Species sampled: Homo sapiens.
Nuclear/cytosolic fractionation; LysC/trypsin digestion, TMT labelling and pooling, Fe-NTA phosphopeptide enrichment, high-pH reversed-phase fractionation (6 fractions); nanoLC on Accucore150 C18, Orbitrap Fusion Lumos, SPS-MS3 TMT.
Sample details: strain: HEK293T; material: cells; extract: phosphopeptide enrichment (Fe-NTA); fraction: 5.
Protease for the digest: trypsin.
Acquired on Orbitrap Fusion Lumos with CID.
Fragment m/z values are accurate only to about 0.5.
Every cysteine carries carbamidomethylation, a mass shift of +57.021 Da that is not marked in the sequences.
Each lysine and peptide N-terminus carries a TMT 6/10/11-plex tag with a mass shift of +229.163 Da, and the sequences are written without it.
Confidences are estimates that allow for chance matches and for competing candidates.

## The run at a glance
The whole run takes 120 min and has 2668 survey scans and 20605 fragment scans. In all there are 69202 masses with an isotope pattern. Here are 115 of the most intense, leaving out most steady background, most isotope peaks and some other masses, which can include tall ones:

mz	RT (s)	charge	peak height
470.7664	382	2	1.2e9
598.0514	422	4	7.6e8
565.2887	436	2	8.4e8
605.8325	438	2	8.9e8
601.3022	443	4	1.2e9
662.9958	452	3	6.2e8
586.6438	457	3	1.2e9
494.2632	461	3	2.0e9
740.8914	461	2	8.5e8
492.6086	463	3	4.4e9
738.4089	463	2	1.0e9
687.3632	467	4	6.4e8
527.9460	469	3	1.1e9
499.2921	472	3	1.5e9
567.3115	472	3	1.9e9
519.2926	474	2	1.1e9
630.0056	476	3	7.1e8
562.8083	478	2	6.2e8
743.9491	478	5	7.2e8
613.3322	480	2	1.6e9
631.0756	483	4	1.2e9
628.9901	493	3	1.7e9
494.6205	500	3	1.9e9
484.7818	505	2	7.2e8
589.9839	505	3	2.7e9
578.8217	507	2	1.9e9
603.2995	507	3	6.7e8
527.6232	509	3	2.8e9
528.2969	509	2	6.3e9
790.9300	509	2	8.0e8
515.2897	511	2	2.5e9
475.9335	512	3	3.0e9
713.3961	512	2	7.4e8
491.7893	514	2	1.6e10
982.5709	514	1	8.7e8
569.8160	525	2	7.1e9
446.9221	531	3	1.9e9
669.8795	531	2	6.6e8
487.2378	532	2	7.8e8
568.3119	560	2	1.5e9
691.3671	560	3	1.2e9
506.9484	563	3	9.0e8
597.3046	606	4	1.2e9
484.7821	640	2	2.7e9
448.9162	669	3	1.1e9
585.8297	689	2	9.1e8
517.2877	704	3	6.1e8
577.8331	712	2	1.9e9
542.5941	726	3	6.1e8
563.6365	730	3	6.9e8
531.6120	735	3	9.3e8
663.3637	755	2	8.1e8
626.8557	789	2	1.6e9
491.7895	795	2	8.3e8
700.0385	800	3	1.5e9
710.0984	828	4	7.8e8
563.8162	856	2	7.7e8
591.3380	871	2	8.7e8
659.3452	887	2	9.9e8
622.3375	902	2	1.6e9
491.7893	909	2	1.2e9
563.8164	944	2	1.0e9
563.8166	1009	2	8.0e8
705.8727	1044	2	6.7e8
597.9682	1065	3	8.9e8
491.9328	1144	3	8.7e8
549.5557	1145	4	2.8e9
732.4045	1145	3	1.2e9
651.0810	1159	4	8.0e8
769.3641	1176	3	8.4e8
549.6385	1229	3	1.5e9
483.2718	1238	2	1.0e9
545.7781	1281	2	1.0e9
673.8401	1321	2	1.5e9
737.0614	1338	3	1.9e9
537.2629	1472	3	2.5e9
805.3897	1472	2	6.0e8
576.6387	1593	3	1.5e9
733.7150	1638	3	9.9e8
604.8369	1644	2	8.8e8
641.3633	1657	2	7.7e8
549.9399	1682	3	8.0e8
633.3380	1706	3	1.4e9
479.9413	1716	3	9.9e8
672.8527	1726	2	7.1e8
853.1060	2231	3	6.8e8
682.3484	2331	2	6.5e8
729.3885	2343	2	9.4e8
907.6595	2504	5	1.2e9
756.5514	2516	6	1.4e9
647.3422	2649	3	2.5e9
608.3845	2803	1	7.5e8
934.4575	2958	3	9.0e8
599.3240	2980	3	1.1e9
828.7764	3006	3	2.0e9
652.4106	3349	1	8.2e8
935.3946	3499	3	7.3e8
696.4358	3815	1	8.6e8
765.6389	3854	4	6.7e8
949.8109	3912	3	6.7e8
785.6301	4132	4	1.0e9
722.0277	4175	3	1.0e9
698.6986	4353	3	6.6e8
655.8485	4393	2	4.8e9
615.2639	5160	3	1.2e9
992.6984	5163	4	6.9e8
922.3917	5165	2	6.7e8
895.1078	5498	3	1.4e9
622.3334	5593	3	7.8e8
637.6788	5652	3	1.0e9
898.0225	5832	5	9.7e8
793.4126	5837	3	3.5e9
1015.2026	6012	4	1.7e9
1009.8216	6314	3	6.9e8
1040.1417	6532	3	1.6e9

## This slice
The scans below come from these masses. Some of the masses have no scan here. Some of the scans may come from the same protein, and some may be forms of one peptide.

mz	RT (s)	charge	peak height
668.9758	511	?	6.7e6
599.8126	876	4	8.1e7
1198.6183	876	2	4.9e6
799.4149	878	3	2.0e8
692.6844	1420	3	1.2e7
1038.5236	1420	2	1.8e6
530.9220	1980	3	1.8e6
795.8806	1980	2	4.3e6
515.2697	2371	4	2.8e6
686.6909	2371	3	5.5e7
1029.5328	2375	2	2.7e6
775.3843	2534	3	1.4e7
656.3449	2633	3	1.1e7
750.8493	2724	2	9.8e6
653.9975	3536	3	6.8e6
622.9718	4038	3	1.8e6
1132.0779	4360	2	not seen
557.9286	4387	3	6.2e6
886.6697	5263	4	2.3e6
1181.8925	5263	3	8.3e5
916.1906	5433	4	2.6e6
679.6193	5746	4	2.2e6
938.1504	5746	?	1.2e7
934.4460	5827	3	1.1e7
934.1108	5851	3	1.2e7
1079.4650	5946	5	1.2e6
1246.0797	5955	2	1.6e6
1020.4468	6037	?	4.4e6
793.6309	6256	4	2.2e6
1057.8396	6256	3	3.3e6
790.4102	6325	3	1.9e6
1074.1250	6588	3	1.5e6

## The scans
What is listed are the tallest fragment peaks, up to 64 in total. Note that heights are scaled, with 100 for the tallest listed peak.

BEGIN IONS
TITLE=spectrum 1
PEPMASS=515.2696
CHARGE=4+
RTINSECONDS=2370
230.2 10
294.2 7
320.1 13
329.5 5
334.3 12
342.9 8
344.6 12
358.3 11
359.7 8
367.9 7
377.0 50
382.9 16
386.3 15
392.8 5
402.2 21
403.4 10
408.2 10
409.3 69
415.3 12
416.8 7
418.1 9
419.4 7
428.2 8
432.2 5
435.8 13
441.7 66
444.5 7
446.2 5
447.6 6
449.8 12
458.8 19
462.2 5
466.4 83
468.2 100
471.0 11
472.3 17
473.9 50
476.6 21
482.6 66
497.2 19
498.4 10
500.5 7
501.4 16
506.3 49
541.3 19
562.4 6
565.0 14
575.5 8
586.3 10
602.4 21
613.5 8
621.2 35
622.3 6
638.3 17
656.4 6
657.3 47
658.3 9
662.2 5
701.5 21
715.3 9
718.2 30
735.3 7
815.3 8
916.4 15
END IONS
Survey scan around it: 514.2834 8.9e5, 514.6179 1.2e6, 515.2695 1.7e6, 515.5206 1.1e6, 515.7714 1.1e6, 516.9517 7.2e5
Annotation: {"y5": 541.3, "y6": 638.3, "y7": 735.3, "y8++": 416.8, "y11++": 562.4, "y13++": 701.5, "b4": 586.3, "b5": 657.3, "b11-H3PO4++": 613.5, "b5 isotope": 658.3}
Peptide candidates:
1. SAPTAPT[+79.9663]PPPPPPPATPR: 85%
Protein: Zinc finger MYM-type protein 3 (ZMYM3, Q14202)

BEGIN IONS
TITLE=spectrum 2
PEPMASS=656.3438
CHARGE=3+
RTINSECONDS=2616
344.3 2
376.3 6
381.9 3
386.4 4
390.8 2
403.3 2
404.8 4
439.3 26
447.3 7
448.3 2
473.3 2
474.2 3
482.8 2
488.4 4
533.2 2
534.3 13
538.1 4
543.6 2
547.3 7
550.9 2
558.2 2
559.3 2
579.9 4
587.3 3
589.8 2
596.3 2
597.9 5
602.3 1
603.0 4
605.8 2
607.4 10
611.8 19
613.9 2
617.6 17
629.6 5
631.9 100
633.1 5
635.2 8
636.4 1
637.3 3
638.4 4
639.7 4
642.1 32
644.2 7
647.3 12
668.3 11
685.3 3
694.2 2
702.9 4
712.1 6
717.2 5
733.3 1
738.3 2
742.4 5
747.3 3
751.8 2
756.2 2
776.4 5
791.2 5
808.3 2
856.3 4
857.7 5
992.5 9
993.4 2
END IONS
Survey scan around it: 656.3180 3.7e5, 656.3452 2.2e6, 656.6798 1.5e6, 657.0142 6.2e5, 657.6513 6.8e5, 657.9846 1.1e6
Annotation: {"y1": 376.3, "y2": 447.3, "y3": 534.3, "y4": 647.3, "y5": 776.4, "y7": 992.5, "b8++": 596.3, "b5-H3PO4++": 381.9, "b6-H3PO4++": 439.3, "b7-H3PO4++": 482.8, "b8-H3PO4++": 547.3, "b9-H3PO4++": 611.8, "b10-H3PO4++": 668.3, "b11-H3PO4++": 712.1, "b12-H3PO4++": 747.3, "y2 isotope": 448.3, "y7 isotope": 993.4}
Peptide candidates:
1. RPPIS[+79.9663]DSEELSAK: 90%
2. RPPISDS[+79.9663]EELSAK: 5%
The fragments leave the site open.
Protein: Protein AF-9 (MLLT3, P42568)

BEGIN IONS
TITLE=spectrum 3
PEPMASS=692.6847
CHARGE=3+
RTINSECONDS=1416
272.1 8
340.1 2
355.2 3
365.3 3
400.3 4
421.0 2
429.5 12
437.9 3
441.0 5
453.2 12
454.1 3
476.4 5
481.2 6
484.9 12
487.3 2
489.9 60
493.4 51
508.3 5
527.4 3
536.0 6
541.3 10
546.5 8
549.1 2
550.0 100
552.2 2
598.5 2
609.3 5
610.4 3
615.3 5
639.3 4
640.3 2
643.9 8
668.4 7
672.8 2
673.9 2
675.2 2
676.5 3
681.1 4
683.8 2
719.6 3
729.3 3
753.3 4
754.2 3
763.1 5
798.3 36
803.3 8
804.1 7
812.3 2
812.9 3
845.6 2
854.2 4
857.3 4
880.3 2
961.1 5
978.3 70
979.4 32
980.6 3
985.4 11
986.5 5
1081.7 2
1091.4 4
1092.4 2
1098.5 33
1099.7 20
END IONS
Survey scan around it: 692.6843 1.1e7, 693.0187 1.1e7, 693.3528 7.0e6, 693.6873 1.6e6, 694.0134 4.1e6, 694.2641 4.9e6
Annotation: {"y2": 272.1, "y3": 453.2, "y4": 552.2, "y5": 639.3, "y6": 753.3, "y8": 978.3, "y8++": 489.9, "y9": 1091.4, "y9++": 546.5, "b2": 400.3, "b3": 487.3, "b4": 615.3, "b5": 729.3, "b6": 857.3, "b6++": 429.5, "b7": 985.4, "b7++": 493.4, "b8": 1098.5, "b8++": 550.0, "y3-H3PO4": 355.2, "y8-H3PO4": 880.3, "y5 isotope": 640.3, "y8 isotope": 979.4, "b7 isotope": 986.5, "y9 isotope": 1092.4, "b8 isotope": 1099.7}
Peptide candidates:
1. GLSQNQQIPQNSVT[+79.9663]PR: 99%
Protein: Protein ELYS (AHCTF1, Q8WYP5)

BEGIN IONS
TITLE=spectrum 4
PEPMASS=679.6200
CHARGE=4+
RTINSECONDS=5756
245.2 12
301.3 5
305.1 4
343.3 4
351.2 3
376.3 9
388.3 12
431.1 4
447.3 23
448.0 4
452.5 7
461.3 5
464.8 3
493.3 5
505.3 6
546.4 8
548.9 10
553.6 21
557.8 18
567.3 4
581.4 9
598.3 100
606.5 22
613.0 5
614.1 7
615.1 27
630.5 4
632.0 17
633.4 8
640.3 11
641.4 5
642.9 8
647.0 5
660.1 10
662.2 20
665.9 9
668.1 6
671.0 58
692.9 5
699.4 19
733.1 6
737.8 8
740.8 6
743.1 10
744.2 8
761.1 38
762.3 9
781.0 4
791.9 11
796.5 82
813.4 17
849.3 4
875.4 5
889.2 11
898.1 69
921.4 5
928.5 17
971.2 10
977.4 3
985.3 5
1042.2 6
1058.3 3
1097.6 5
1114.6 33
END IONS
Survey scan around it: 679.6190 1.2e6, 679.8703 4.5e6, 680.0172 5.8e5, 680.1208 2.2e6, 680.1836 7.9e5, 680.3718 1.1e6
Annotation: {"y1": 376.3, "y2": 505.3, "y3": 633.4, "y5": 875.4, "y8++": 613.0, "y13++": 898.1, "b1": 343.3, "b3": 553.6, "b4": 640.3, "b17++": 1042.2, "y13-H2O++": 889.2, "a6": 796.5, "y11++ or y19+++": 791.9, "b4 isotope": 641.4}
Peptide candidates:
1. LPISDS[-18.0106]PPDTQEIHVIEQEK: 50%
2. LPIS[-18.0106]DSPPDTQEIHVIEQEK: 25%
3. LPISD[-18.0106]SPPDTQEIHVIEQEK: 10%
The fragments leave the site open.
Protein: Protein ELYS (AHCTF1, Q8WYP5)

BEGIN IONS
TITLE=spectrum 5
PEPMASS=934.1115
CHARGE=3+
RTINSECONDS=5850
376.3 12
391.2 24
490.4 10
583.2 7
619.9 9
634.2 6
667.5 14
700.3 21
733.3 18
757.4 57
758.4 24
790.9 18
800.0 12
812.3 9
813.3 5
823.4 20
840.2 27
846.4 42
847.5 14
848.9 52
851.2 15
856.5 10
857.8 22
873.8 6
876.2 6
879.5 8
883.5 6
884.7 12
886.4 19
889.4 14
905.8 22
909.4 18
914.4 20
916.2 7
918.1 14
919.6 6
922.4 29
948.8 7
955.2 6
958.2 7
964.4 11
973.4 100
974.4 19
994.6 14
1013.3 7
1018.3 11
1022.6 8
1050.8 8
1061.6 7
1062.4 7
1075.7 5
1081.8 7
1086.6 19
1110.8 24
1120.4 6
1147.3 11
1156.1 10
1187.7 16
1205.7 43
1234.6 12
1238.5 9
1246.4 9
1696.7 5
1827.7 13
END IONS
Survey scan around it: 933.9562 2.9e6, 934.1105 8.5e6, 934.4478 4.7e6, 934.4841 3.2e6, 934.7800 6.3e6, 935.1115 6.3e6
Annotation: {"y3": 391.2, "y6": 700.3, "y7": 757.4, "y8": 886.4, "y9": 973.4, "y10": 1086.6, "y11": 1187.7, "b4": 634.2, "b5": 733.3, "b6": 846.4, "b8": 1018.3, "b11": 1246.4, "b12++": 667.5, "b15++": 857.8, "b16": 1827.7, "b16++": 914.4, "b17++": 958.2, "b18++": 1022.6, "b21++": 1156.1, "b22++": 1205.7, "b15-H2O": 1696.7, "b15-H2O++": 848.9, "b17-H3PO4++": 909.4, "b18-H2O++": 1013.3, "b6 isotope": 847.5, "y9 isotope": 974.4}
Peptide candidates:
1. SMADVLGDGGNSS[+79.9663]LTISEGPIVSER: 80%
2. SMADVLGDGGNS[+79.9663]SLTISEGPIVSER: 20%
The fragments leave the site open.
Protein: Protein ELYS (AHCTF1, Q8WYP5)

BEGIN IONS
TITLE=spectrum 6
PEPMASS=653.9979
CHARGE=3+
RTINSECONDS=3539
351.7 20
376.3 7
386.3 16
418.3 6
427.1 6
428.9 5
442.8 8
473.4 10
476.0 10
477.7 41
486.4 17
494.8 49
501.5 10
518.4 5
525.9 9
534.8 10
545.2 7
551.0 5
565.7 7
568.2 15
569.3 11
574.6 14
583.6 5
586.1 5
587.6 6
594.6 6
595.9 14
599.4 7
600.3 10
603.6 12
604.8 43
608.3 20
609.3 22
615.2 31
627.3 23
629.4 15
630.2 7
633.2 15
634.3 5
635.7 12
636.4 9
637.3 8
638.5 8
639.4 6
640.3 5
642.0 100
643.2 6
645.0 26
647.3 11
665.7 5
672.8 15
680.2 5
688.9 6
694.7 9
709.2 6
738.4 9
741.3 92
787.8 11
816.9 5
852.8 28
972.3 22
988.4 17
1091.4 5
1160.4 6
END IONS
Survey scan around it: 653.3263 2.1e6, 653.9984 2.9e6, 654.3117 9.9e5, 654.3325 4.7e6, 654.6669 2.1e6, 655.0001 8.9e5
Annotation: {"y1": 376.3, "y6": 988.4, "y6++": 494.8, "y7++": 545.2, "y8++": 595.9, "b7": 972.3, "b7-H2O++": 477.7}
Peptide candidates:
1. EPINSTTPFNSS[+79.9663]K: 65%
2. EPINSTTPFNS[+79.9663]SK: 25%
The fragments leave the site open.
Protein: Protein ELYS (AHCTF1, Q8WYP5)

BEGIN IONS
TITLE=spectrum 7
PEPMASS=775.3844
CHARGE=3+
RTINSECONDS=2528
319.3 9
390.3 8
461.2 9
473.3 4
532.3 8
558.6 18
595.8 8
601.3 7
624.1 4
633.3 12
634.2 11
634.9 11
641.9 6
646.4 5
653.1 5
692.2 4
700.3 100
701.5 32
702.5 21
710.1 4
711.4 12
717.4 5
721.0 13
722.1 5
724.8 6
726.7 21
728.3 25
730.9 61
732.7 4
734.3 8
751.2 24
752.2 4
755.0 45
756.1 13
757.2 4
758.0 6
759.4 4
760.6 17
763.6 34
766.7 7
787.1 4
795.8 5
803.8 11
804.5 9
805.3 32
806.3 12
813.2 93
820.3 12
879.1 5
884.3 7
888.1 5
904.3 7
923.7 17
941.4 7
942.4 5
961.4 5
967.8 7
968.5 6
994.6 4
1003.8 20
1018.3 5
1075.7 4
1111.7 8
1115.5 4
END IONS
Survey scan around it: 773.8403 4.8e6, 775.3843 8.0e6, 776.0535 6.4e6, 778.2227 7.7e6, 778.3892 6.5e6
Annotation: {"y3": 319.3, "y4": 390.3, "y5": 461.2, "y6": 532.3, "y7": 633.3, "y8": 734.3, "y9": 805.3, "y10": 904.3, "y11": 961.4, "y13": 1115.5, "y13++": 558.6, "y14++": 641.9, "y15++": 692.2, "y16++": 721.0, "y18++": 813.2, "b3": 473.3, "b5": 601.3, "b6": 700.3, "b8": 884.3, "b9": 941.4, "b15++": 760.6, "b21++": 1003.8, "b23++": 1075.7, "y18-H2O++": 803.8, "b11-H3PO4": 1111.7, "b6 isotope": 701.5, "y9 isotope": 806.3, "b9 isotope": 942.4}
Peptide candidates:
1. GSVGAVPSGTS[+79.9663]PGGVATTAAAGSR: 90%
2. GSVGAVPSGT[+79.9663]SPGGVATTAAAGSR: 5%
The fragments leave the site open.
Protein: NF-X1-type zinc finger protein NFXL1 (NFXL1, Q6ZNB6)

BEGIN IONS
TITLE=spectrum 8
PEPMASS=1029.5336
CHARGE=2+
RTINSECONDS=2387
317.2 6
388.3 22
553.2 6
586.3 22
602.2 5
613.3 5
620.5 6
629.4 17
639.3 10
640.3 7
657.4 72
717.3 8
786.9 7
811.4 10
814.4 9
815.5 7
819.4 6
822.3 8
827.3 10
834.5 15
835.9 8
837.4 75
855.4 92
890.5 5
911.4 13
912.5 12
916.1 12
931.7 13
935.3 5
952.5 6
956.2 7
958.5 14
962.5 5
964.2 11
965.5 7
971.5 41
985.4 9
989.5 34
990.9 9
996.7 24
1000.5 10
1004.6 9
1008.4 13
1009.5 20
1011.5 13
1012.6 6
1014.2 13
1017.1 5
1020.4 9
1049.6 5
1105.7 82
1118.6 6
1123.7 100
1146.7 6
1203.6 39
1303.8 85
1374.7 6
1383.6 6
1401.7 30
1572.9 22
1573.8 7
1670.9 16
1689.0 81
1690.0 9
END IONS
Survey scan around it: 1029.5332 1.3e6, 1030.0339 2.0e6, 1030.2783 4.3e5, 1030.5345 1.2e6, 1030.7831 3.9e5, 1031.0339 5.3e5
Annotation: {"y7": 815.5, "y8": 912.5, "y9": 1009.5, "y11": 1203.6, "y11++": 602.2, "y13": 1401.7, "y16": 1670.9, "y16++": 835.9, "b1": 317.2, "b2": 388.3, "b4": 586.3, "b5": 657.4, "b7": 855.4, "b8": 952.5, "b9": 1049.6, "b10": 1146.7, "y6-H3PO4": 620.5, "y8-H3PO4": 814.4, "y11-H3PO4": 1105.7, "y13-H3PO4": 1303.8, "y13-H2O": 1383.6, "y14-H3PO4": 1374.7, "y16-H3PO4": 1572.9, "y16-H3PO4++": 786.9, "b5-H2O": 639.3, "b7-H2O": 837.4, "b16-H3PO4": 1689.0, "a5": 629.4, "a10": 1118.6, "precursor-H2O++": 1020.4, "b16-H3PO4 isotope": 1690.0}
Peptide candidates:
1. SAPTAPTPPPPPPPAT[+79.9663]PR: 99%
Protein: Zinc finger MYM-type protein 3 (ZMYM3, Q14202)

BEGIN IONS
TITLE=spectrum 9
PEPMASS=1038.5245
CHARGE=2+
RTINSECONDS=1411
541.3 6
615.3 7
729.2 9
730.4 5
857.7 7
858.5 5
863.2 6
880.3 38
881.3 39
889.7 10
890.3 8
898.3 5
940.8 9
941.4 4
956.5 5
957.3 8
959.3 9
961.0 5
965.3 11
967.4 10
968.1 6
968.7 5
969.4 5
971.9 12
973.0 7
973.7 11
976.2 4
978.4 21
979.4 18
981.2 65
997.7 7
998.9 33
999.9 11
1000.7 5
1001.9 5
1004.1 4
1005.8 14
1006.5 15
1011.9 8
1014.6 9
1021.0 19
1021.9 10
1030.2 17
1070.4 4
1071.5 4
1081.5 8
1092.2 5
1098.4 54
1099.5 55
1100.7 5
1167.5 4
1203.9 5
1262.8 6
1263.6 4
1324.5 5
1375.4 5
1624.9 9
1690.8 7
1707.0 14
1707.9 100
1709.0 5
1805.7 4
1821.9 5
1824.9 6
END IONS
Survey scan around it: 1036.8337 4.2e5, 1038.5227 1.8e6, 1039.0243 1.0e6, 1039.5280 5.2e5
The same neutral mass as scan 3, at another charge and at about the same time. Shared peaks include that scan's b4, b5, b8 and y8.
Annotation: {"y7": 881.3, "y8": 978.4, "b4": 615.3, "b5": 729.2, "b8": 1098.4, "y5-H3PO4": 541.3, "y7-H2O": 863.2, "y8-H3PO4": 880.3, "b7-H2O": 967.4, "b8-NH3": 1081.5, "b14-H3PO4": 1707.0, "a7": 957.3, "a8": 1070.4, "precursor-NH3++": 1030.2, "b5 isotope": 730.4}
Peptide candidates:
1. GLSQNQQIPQNSVT[+79.9663]PR: 60%
2. GLSQNQQIPQNS[+79.9663]VTPR: 25%
The fragments leave the site open.
Protein: Protein ELYS (AHCTF1, Q8WYP5)

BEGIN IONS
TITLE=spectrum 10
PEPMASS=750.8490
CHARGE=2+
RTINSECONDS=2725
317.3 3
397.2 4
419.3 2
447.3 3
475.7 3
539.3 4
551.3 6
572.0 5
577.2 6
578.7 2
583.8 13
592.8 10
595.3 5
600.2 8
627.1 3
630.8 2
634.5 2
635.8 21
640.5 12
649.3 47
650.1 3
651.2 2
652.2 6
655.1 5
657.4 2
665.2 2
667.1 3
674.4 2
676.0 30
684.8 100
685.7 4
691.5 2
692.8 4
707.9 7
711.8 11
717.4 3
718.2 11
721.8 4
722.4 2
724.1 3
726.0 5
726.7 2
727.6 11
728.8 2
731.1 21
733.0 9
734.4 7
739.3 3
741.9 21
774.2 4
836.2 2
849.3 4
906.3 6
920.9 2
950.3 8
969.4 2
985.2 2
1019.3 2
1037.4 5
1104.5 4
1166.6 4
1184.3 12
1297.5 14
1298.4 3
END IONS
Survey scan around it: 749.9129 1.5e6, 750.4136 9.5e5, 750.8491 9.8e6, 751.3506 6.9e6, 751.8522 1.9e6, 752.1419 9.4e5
Annotation: {"y3": 317.3, "y5": 551.3, "y6": 665.2, "y8": 849.3, "y9": 906.3, "y11": 1104.5, "b1": 397.2, "b3": 595.3, "b4": 652.2, "b6": 836.2, "b7": 950.3, "b8": 1037.4, "b9": 1184.3, "b10": 1297.5, "y4-NH3": 447.3, "b3-H2O": 577.2, "b5-H3PO4": 651.2, "b5-H2O": 731.1, "b8-H2O": 1019.3, "b9-H2O": 1166.6, "precursor-H2O++": 741.9, "b10 isotope": 1298.4}
Peptide candidates:
1. S[+79.9663]PTGPSNSFLAN: 99%
Protein: Splicing factor 45 (RBM17, Q96I25)

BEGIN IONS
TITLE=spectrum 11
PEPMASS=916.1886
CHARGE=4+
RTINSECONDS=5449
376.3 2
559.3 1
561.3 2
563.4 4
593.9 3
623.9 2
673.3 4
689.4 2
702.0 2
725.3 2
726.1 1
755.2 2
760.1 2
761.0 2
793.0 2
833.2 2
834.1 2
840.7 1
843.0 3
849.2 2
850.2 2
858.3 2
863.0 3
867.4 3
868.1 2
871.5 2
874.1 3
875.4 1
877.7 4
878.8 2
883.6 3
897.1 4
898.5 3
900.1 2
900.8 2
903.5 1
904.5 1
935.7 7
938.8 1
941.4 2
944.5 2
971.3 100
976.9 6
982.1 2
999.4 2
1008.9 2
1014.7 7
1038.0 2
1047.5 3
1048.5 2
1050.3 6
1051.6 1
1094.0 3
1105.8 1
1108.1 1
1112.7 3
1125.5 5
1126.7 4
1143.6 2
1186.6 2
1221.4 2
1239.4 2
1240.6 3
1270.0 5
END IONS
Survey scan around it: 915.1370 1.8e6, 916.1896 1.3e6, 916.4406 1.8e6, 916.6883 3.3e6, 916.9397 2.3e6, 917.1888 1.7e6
Annotation: {"y13++": 863.0, "b5": 883.6, "b7": 1125.5, "b7 isotope": 1126.7}
Peptide candidates:
1. FYSQQNQPNLDTQSGPES[+79.9663]LLNSQSPESK: 25%
2. FYSQQNQPNLDTQSGPESLLNSQS[+79.9663]PESK: 25%
3. FYSQQNQPNLDTQSGPESLLNS[+79.9663]QSPESK: 20%
4. FYSQQNQPNLDTQS[+79.9663]GPESLLNSQSPESK: 15%
The fragments leave the site open.
Protein: Zinc finger MYM-type protein 3 (ZMYM3, Q14202)

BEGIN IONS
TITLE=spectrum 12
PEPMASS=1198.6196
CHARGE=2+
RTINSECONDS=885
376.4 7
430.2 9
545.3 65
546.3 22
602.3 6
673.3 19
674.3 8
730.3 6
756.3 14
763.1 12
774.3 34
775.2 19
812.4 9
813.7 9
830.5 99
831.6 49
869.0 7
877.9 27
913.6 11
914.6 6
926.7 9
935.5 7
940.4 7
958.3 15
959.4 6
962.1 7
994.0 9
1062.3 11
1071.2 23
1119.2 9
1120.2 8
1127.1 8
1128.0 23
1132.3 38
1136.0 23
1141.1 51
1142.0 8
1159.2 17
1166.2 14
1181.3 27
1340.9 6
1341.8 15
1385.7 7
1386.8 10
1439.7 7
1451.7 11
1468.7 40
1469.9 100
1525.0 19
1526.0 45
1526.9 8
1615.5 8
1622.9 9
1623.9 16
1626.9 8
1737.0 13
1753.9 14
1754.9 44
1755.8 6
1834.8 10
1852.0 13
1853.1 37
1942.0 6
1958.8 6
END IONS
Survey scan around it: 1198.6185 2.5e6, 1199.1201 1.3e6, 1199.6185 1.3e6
Annotation: {"y1": 376.4, "y3": 830.5, "y7": 1341.8, "y9": 1526.0, "y10": 1622.9, "y13": 1852.0, "y13++": 926.7, "b2": 430.2, "b3": 545.3, "b4": 602.3, "b5": 673.3, "b6": 774.3, "b8": 958.3, "b12": 1385.7, "y4-H3PO4": 913.6, "y8-H3PO4": 1340.9, "y10-H3PO4": 1525.0, "y10-H3PO4++": 763.1, "y13-H3PO4": 1753.9, "y13-NH3": 1834.8, "y14-H3PO4++": 935.5, "b6-H2O": 756.3, "b8-H2O": 940.4, "b13-H3PO4": 1468.7, "b15-H3PO4++": 962.1, "y10++ or y3-H2O": 812.4, "y11-H3PO4++ or y3-NH3": 813.7, "b3 isotope": 546.3, "b5 isotope": 674.3, "b6 isotope": 775.2, "y3 isotope": 831.6, "y4-H3PO4 isotope": 914.6, "b8 isotope": 959.4, "y9 isotope": 1526.9}
Peptide candidates:
1. AEDGATPSPSNET[+79.9663]PKK: 98%
Protein: Myristoylated alanine-rich C-kinase substrate (MARCKS, P29966)

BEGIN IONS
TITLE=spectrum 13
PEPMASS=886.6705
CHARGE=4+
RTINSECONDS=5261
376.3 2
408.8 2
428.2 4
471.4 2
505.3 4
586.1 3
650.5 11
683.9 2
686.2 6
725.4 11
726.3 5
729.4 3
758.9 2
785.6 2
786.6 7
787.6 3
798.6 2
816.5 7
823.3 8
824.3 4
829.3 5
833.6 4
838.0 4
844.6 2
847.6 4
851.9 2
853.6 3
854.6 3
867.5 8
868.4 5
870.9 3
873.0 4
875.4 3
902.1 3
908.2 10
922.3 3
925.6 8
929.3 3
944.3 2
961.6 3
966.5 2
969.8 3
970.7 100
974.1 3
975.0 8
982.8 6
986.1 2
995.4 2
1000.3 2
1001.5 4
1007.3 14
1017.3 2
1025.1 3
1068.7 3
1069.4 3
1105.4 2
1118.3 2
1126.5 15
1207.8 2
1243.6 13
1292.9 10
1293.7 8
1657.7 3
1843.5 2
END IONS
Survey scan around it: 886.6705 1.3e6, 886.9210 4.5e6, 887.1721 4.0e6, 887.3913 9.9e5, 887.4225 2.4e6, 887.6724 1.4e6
Annotation: {"y4": 428.2, "y7": 823.3, "b9++": 650.5, "b11++": 729.4, "b15++": 975.0, "b16++": 1025.1, "b17++": 1068.7, "b18++": 1126.5, "b21++": 1292.9, "y9-H3PO4": 961.6, "y7-H3PO4 or b4": 725.4, "b22+++ or y25-H3PO4+++": 908.2, "y7 isotope": 824.3}
Peptide candidates:
1. ERPISMINEASNYNVTSDYAVHPMS[+79.9663]PVGR: 98%
Protein: Pleckstrin homology domain-containing family A member 5 (PLEKHA5, Q9HAU0)

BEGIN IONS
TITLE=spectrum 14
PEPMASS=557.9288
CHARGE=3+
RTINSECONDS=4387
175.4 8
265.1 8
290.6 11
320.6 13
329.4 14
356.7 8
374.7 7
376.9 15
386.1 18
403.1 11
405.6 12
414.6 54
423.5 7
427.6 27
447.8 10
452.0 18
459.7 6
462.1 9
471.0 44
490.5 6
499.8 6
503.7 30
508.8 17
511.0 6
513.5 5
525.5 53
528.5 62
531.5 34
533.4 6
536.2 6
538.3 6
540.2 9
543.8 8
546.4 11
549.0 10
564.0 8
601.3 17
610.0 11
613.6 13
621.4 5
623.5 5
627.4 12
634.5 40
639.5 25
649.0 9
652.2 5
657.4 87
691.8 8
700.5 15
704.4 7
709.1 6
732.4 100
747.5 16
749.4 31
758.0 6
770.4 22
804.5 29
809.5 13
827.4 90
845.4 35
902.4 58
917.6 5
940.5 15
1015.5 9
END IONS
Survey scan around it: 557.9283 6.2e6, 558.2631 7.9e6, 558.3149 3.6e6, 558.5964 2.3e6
Annotation: {"y4": 528.5, "y5": 657.4, "y5++": 329.4, "y6": 770.4, "y6++": 386.1, "y7": 827.4, "y7++": 414.6, "y8": 940.5, "y8++": 471.0, "y9++": 536.2, "y10++": 610.0, "b3": 601.3, "b4": 732.4, "b5": 845.4, "b6": 902.4, "b6++": 452.0, "b7": 1015.5, "b9++": 623.5, "b10++": 691.8, "b11++": 749.4, "y6-H2O++": 376.9, "b4-H3PO4": 634.5, "b5-H3PO4": 747.5, "b6-H3PO4": 804.5, "b6-H3PO4++": 403.1, "b7-H3PO4": 917.6, "b8-H2O++": 564.0, "b11-H3PO4++": 700.5, "a4": 704.4, "precursor-H3PO4+++": 525.5}
Peptide candidates:
1. GS[+79.9663]FMLGLETHDR: 99%
Protein: COP9 signalosome complex subunit 5 (COPS5, Q92905)

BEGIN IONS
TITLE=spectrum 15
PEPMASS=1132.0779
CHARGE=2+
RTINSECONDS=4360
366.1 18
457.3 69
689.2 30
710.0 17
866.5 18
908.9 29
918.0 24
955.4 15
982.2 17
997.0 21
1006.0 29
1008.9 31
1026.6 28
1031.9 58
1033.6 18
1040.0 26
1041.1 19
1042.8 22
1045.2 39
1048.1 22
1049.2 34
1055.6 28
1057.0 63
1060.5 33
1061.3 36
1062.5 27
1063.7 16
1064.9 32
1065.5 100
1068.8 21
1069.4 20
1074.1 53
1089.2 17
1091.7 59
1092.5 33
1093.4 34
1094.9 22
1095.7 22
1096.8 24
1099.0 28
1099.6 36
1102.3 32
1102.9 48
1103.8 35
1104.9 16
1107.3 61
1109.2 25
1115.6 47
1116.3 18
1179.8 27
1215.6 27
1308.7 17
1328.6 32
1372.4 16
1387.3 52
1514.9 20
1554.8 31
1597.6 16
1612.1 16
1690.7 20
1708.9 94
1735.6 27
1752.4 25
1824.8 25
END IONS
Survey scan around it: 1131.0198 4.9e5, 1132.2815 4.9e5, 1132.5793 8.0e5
Annotation: {"y4": 689.2, "y6": 955.4, "y7": 1102.3, "y8": 1215.6, "y9": 1328.6, "y11": 1554.8, "y13": 1708.9, "b10": 1308.7, "y15-H3PO4++": 918.0, "b3-H3PO4": 457.3}
Peptide candidates:
1. TGS[+79.9663]PGPELLFHEGQQK: 98%
Protein: Zinc finger MYM-type protein 3 (ZMYM3, Q14202)

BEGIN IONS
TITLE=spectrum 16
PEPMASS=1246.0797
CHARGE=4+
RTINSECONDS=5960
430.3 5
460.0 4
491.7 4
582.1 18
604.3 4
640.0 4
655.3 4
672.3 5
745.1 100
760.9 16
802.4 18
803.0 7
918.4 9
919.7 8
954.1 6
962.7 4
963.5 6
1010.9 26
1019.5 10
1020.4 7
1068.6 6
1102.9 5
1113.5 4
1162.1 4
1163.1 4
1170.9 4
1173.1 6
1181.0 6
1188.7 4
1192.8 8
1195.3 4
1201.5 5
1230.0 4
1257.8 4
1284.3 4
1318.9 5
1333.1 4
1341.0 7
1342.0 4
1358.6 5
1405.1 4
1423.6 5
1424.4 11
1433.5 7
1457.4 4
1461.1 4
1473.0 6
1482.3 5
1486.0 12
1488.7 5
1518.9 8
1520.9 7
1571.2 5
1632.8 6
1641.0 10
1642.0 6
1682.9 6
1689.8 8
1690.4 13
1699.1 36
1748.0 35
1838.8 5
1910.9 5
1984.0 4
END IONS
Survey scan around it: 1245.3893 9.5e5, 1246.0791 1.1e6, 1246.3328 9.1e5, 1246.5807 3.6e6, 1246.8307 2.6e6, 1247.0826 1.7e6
Annotation: {"y5": 672.3, "y7": 918.4, "y9++": 582.1, "y12": 1488.7, "y12++": 745.1, "y13++": 802.4, "y31+++": 1192.8, "y37+++": 1486.0, "b2": 430.3, "b7++": 604.3, "b10": 1520.9, "b10++": 760.9, "b13++": 919.7, "b15++": 1019.5, "b21++": 1341.0, "b27++": 1689.8, "y5-NH3": 655.3, "y25-H3PO4++": 1423.6, "b27-H3PO4++": 1641.0, "y17++ or b15-H2O++": 1010.9, "b22++ or y24++": 1424.4}
Peptide candidates:
1. AEPPKPEVVDSTESIPVSDEDS[+79.9663]DAMVDDPNDEDFVPFRPR: 40%
2. AEPPKPEVVDSTESIPVS[+79.9663]DEDSDAMVDDPNDEDFVPFRPR: 30%
3. AEPPKPEVVDSTES[+79.9663]IPVSDEDSDAMVDDPNDEDFVPFRPR: 10%
The fragments leave the site open.
Protein: Zinc finger MYM-type protein 3 (ZMYM3, Q14202), if the peptide is right

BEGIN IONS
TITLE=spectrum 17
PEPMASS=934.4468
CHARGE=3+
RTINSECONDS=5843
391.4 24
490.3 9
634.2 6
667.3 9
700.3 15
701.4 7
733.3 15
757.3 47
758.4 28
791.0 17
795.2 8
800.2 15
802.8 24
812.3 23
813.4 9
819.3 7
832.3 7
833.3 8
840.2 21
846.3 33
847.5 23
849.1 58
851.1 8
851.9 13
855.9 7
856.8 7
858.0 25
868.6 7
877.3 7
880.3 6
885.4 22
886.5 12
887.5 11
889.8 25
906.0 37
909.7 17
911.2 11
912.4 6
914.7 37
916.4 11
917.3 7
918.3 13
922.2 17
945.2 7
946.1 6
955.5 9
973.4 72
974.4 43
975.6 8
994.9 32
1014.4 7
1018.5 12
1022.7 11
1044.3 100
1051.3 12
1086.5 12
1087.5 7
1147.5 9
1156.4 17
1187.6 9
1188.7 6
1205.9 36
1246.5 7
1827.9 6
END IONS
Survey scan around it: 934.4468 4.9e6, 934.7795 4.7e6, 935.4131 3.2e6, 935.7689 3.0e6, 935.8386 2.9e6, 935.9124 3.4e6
Annotation: {"y4": 490.3, "y6": 700.3, "y7": 757.3, "y9": 973.4, "y10": 1086.5, "y11": 1187.6, "b4": 634.2, "b5": 733.3, "b6": 846.3, "b8": 1018.5, "b11": 1246.5, "b12++": 667.3, "b15++": 858.0, "b16": 1827.9, "b16++": 914.7, "b18++": 1022.7, "b19++": 1051.3, "b22++": 1205.9, "b7-H2O": 885.4, "b21++ or b22-H3PO4++": 1156.4, "y6 isotope": 701.4, "b6 isotope": 847.5, "y9 isotope": 974.4, "y10 isotope": 1087.5, "y11 isotope": 1188.7}
Peptide candidates:
1. SMADVLGDGGNSS[+79.9663]LTISEGPIVSER as its M+1 isotope: 80%
2. SMADVLGDGGNS[+79.9663]SLTISEGPIVSER as its M+1 isotope: 15%
The fragments leave the site open.
Protein: Protein ELYS (AHCTF1, Q8WYP5)

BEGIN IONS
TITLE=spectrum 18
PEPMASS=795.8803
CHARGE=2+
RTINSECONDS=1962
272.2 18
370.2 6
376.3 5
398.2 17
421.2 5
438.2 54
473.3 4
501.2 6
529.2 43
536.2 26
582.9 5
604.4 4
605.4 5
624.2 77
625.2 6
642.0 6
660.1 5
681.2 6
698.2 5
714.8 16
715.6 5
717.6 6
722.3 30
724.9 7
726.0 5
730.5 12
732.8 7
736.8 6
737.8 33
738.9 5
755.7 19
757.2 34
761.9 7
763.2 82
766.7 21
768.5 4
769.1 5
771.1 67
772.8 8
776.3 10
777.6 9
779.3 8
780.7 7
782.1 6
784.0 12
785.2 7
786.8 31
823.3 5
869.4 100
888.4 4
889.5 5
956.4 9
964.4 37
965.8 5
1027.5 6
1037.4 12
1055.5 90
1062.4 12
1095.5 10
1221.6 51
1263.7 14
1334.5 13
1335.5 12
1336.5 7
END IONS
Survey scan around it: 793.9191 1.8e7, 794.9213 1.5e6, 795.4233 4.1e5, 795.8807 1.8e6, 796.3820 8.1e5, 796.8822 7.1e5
Annotation: {"y2": 272.2, "y4": 536.2, "y6": 722.3, "y9": 1062.4, "b2": 398.2, "b3": 529.2, "b6": 869.4, "b7": 956.4, "b8": 1055.5, "y3-H2O": 421.2, "y4-H3PO4": 438.2, "y6-H3PO4": 624.2, "y9-H3PO4": 964.4, "y10-H3PO4": 1095.5, "b8-H2O": 1037.4, "b10-H3PO4": 1221.6, "a3": 501.2, "a8": 1027.5, "precursor-H2O++": 786.8, "y6-H3PO4 isotope": 625.2}
Peptide candidates:
1. PAMPQDSVPS[+79.9663]PR: 99%
Protein: ATP-citrate synthase (ACLY, P53396)

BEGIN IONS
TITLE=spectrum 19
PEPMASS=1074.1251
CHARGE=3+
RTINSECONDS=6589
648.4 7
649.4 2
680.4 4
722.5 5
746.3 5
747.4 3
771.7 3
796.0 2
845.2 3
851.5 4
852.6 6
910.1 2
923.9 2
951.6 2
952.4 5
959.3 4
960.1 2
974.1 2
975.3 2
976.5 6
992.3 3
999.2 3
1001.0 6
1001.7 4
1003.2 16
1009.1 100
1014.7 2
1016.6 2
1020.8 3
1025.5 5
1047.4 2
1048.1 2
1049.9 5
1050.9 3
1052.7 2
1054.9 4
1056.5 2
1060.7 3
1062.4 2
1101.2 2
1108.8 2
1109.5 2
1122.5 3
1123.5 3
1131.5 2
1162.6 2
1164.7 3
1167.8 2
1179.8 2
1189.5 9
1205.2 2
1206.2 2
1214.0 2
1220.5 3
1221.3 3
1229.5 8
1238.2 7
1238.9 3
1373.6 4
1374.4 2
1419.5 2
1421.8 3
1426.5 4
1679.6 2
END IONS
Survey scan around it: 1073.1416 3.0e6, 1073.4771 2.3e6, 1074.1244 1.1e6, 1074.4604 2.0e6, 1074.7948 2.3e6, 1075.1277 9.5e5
Annotation: nothing assigned
Peptide candidates: unassigned

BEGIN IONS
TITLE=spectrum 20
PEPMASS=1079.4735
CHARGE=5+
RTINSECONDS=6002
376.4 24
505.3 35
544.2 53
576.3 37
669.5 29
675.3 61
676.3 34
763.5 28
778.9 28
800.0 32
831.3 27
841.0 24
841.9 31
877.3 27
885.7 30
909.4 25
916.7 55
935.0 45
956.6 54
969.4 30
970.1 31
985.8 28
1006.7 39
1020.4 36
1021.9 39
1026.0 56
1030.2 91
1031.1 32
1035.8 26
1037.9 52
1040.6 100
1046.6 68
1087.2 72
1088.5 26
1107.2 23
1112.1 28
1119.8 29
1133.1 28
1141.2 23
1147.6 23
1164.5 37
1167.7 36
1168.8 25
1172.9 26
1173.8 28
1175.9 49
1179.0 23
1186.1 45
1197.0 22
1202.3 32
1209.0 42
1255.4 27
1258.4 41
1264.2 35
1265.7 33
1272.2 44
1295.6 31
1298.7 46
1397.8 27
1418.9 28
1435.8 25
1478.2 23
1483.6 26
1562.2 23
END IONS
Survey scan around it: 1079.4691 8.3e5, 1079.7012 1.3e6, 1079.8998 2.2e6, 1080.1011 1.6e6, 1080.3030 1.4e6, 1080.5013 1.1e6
Annotation: nothing assigned
Peptide candidates: unknown

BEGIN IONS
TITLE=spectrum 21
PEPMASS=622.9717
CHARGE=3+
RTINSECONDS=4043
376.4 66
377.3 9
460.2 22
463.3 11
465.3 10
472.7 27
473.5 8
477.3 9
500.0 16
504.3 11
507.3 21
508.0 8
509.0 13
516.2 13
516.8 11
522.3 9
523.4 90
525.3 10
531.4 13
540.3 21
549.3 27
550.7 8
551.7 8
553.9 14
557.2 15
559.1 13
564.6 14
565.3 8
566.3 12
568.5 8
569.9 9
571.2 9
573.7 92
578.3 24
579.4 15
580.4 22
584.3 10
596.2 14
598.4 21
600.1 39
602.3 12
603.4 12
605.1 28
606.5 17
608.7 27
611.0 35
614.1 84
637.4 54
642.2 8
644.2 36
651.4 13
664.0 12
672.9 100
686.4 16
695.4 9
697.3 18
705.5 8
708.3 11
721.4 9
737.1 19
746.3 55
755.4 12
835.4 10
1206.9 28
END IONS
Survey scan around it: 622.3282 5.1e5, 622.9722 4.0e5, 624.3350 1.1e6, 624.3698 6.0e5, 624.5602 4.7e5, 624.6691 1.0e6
Annotation: {"y1": 376.4, "y2": 523.4, "y4": 651.4, "y5": 708.3, "y9++": 611.0, "b8++": 580.4, "b9++": 608.7, "b10++": 637.4, "b11++": 672.9, "b12++": 746.3, "b8-H3PO4++": 531.4, "b9-H2O++": 600.1, "b12-H3PO4++": 697.3, "y11-H3PO4++ or b11-H2O++": 664.0, "y1 isotope": 377.3}
Peptide candidates:
1. NVGFES[+79.9663]DTGGAFK: 80%
2. NVGFESDT[+79.9663]GGAFK: 10%
The fragments leave the site open.
Protein: Nuclear pore complex protein Nup50 (NUP50, Q9UKX7)

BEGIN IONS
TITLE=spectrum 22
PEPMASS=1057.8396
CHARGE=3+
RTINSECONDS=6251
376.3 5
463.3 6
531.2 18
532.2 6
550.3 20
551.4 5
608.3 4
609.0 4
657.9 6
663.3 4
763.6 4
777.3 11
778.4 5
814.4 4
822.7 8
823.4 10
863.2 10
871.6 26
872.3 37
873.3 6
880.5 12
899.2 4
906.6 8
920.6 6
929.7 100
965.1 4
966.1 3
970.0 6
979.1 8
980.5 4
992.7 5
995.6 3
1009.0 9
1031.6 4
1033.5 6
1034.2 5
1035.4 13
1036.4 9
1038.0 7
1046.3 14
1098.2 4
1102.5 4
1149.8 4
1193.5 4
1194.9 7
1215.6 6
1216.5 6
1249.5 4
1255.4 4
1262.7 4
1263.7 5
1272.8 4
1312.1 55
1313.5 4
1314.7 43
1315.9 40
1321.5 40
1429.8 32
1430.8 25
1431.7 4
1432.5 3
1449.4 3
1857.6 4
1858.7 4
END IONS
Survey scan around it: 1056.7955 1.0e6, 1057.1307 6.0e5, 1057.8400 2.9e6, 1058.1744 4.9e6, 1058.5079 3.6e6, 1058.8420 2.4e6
Annotation: {"y1": 376.3, "y2": 463.3, "y3": 550.3, "y4": 663.3, "y5": 777.3, "y6": 906.6, "y9": 1249.5, "y12++": 823.4, "y13++": 871.6, "y14": 1857.6, "y14++": 929.7, "y15++": 979.1, "y21++": 1321.5, "b3": 531.2, "b8": 1102.5, "b9": 1215.6, "b10": 1314.7, "b11": 1429.8, "b21++": 1312.1, "y12-H2O++": 814.4, "y14-H3PO4++": 880.5, "y20-H2O++": 1263.7, "b21-H3PO4++": 1262.7, "y13-H2O++ or y13-NH3++": 863.2, "y7 or y16++": 1035.4, "y3 isotope": 551.4, "y5 isotope": 778.4, "b11 isotope": 1430.8}
Peptide candidates:
1. STLPPFDDIVDPNDS[+79.9663]DVEENISSK: 99%
Protein: Protein AF-9 (MLLT3, P42568)

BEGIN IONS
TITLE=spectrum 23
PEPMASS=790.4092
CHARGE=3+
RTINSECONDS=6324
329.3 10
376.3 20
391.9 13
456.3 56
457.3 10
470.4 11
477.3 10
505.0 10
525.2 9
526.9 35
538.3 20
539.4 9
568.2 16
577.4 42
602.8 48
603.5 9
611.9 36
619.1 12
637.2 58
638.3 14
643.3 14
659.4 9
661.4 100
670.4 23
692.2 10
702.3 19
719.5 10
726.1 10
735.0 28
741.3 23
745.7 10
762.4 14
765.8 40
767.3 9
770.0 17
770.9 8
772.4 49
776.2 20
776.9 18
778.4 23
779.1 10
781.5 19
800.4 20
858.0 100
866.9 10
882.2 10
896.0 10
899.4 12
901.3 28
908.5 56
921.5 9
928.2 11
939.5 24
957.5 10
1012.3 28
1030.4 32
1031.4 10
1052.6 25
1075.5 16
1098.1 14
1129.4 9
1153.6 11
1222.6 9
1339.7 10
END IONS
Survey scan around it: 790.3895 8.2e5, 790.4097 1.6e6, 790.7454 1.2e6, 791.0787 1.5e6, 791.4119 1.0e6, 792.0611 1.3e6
Annotation: {"y4": 456.3, "y5": 637.2, "y6": 800.4, "y7": 901.3, "y8": 1030.4, "y9": 1129.4, "y11++": 659.4, "b1": 329.3, "b3": 525.2, "b7": 939.5, "b8": 1052.6, "b8++": 526.9, "b9": 1153.6, "b9++": 577.4, "b11": 1339.7, "b11++": 670.4, "b12++": 735.0, "b15++": 957.5, "b18++": 1098.1, "y6-H3PO4": 702.3, "b7-H2O": 921.5, "b10-H2O++": 611.9, "b11-H2O++": 661.4, "b12-H2O++": 726.1, "b15-H3PO4++": 908.5, "b14++ or y15++": 866.9, "y4 isotope": 457.3, "y8 isotope": 1031.4}
Peptide candidates:
1. VPVLDEGLTSVETYT[+79.9663]PAIR: 95%
Protein: Protein ELYS (AHCTF1, Q8WYP5)

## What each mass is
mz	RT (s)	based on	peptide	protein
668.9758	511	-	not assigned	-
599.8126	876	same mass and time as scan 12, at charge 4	AEDGATPSPSNET[+79.9663]PKK	MARCKS
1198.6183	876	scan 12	AEDGATPSPSNET[+79.9663]PKK	MARCKS
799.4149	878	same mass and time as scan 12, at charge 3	AEDGATPSPSNET[+79.9663]PKK	MARCKS
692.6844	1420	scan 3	GLSQNQQIPQNSVT[+79.9663]PR	AHCTF1
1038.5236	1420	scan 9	GLSQNQQIPQNSVT[+79.9663]PR (site uncertain)	AHCTF1
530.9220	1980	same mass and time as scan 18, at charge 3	PAMPQDSVPS[+79.9663]PR	ACLY
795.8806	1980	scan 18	PAMPQDSVPS[+79.9663]PR	ACLY
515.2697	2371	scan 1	SAPTAPT[+79.9663]PPPPPPPATPR	ZMYM3
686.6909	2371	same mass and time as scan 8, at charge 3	SAPTAPTPPPPPPPAT[+79.9663]PR	ZMYM3
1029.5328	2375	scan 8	SAPTAPTPPPPPPPAT[+79.9663]PR	ZMYM3
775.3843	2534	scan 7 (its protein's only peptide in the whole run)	GSVGAVPSGTS[+79.9663]PGGVATTAAAGSR (site uncertain)	NFXL1 (rests on one peptide)
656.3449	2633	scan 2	RPPIS[+79.9663]DSEELSAK (site uncertain)	MLLT3
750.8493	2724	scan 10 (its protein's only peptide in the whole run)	S[+79.9663]PTGPSNSFLAN	RBM17 (rests on one peptide)
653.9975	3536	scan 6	EPINSTTPFNSS[+79.9663]K (site uncertain)	AHCTF1
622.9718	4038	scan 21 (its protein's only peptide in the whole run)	NVGFES[+79.9663]DTGGAFK (site uncertain)	NUP50 (rests on one peptide)
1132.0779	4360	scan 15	TGS[+79.9663]PGPELLFHEGQQK	ZMYM3
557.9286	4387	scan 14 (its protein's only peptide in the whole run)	GS[+79.9663]FMLGLETHDR	COPS5 (rests on one peptide)
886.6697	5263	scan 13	ERPISMINEASNYNVTSDYAVHPMS[+79.9663]PVGR	PLEKHA5
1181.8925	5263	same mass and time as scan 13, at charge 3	ERPISMINEASNYNVTSDYAVHPMS[+79.9663]PVGR	PLEKHA5
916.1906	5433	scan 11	FYSQQNQPNLDTQSGPES[+79.9663]LLNSQSPESK (site uncertain)	ZMYM3
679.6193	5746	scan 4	LPISDS[-18.0106]PPDTQEIHVIEQEK (site uncertain)	AHCTF1
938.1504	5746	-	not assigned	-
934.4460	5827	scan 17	SMADVLGDGGNSS[+79.9663]LTISEGPIVSER as its M+1 isotope (site uncertain)	AHCTF1
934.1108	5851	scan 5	SMADVLGDGGNSS[+79.9663]LTISEGPIVSER (site uncertain)	AHCTF1
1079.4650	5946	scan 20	not assigned	-
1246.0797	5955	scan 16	AEPPKPEVVDSTESIPVSDEDS[+79.9663]DAMVDDPNDEDFVPFRPR (only a guess)	ZMYM3, if the peptide is right
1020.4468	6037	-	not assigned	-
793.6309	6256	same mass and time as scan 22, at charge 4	STLPPFDDIVDPNDS[+79.9663]DVEENISSK	MLLT3
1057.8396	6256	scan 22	STLPPFDDIVDPNDS[+79.9663]DVEENISSK	MLLT3
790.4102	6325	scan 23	VPVLDEGLTSVETYT[+79.9663]PAIR	AHCTF1
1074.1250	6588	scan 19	not assigned	-

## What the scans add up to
- Scans 1, 8, 11 and 15: 3 peptides of Zinc finger MYM-type protein 3 (ZMYM3, Q14202). These scans cover residues 462-477, 751-778 and 811-828 of its 1370 residues. Scan 16 may belong here too.
- Scans 2 and 22: 2 peptides of Protein AF-9 (MLLT3, P42568). These scans cover residues 284-296 and 350-373 of its 568 residues.
- Scans 3, 4, 5, 6, 9, 17 and 23: 5 peptides of Protein ELYS (AHCTF1, Q8WYP5). These scans cover residues 1070-1082, 1428-1446, 1452-1476, 1508-1527 and 1795-1810 of its 2266 residues.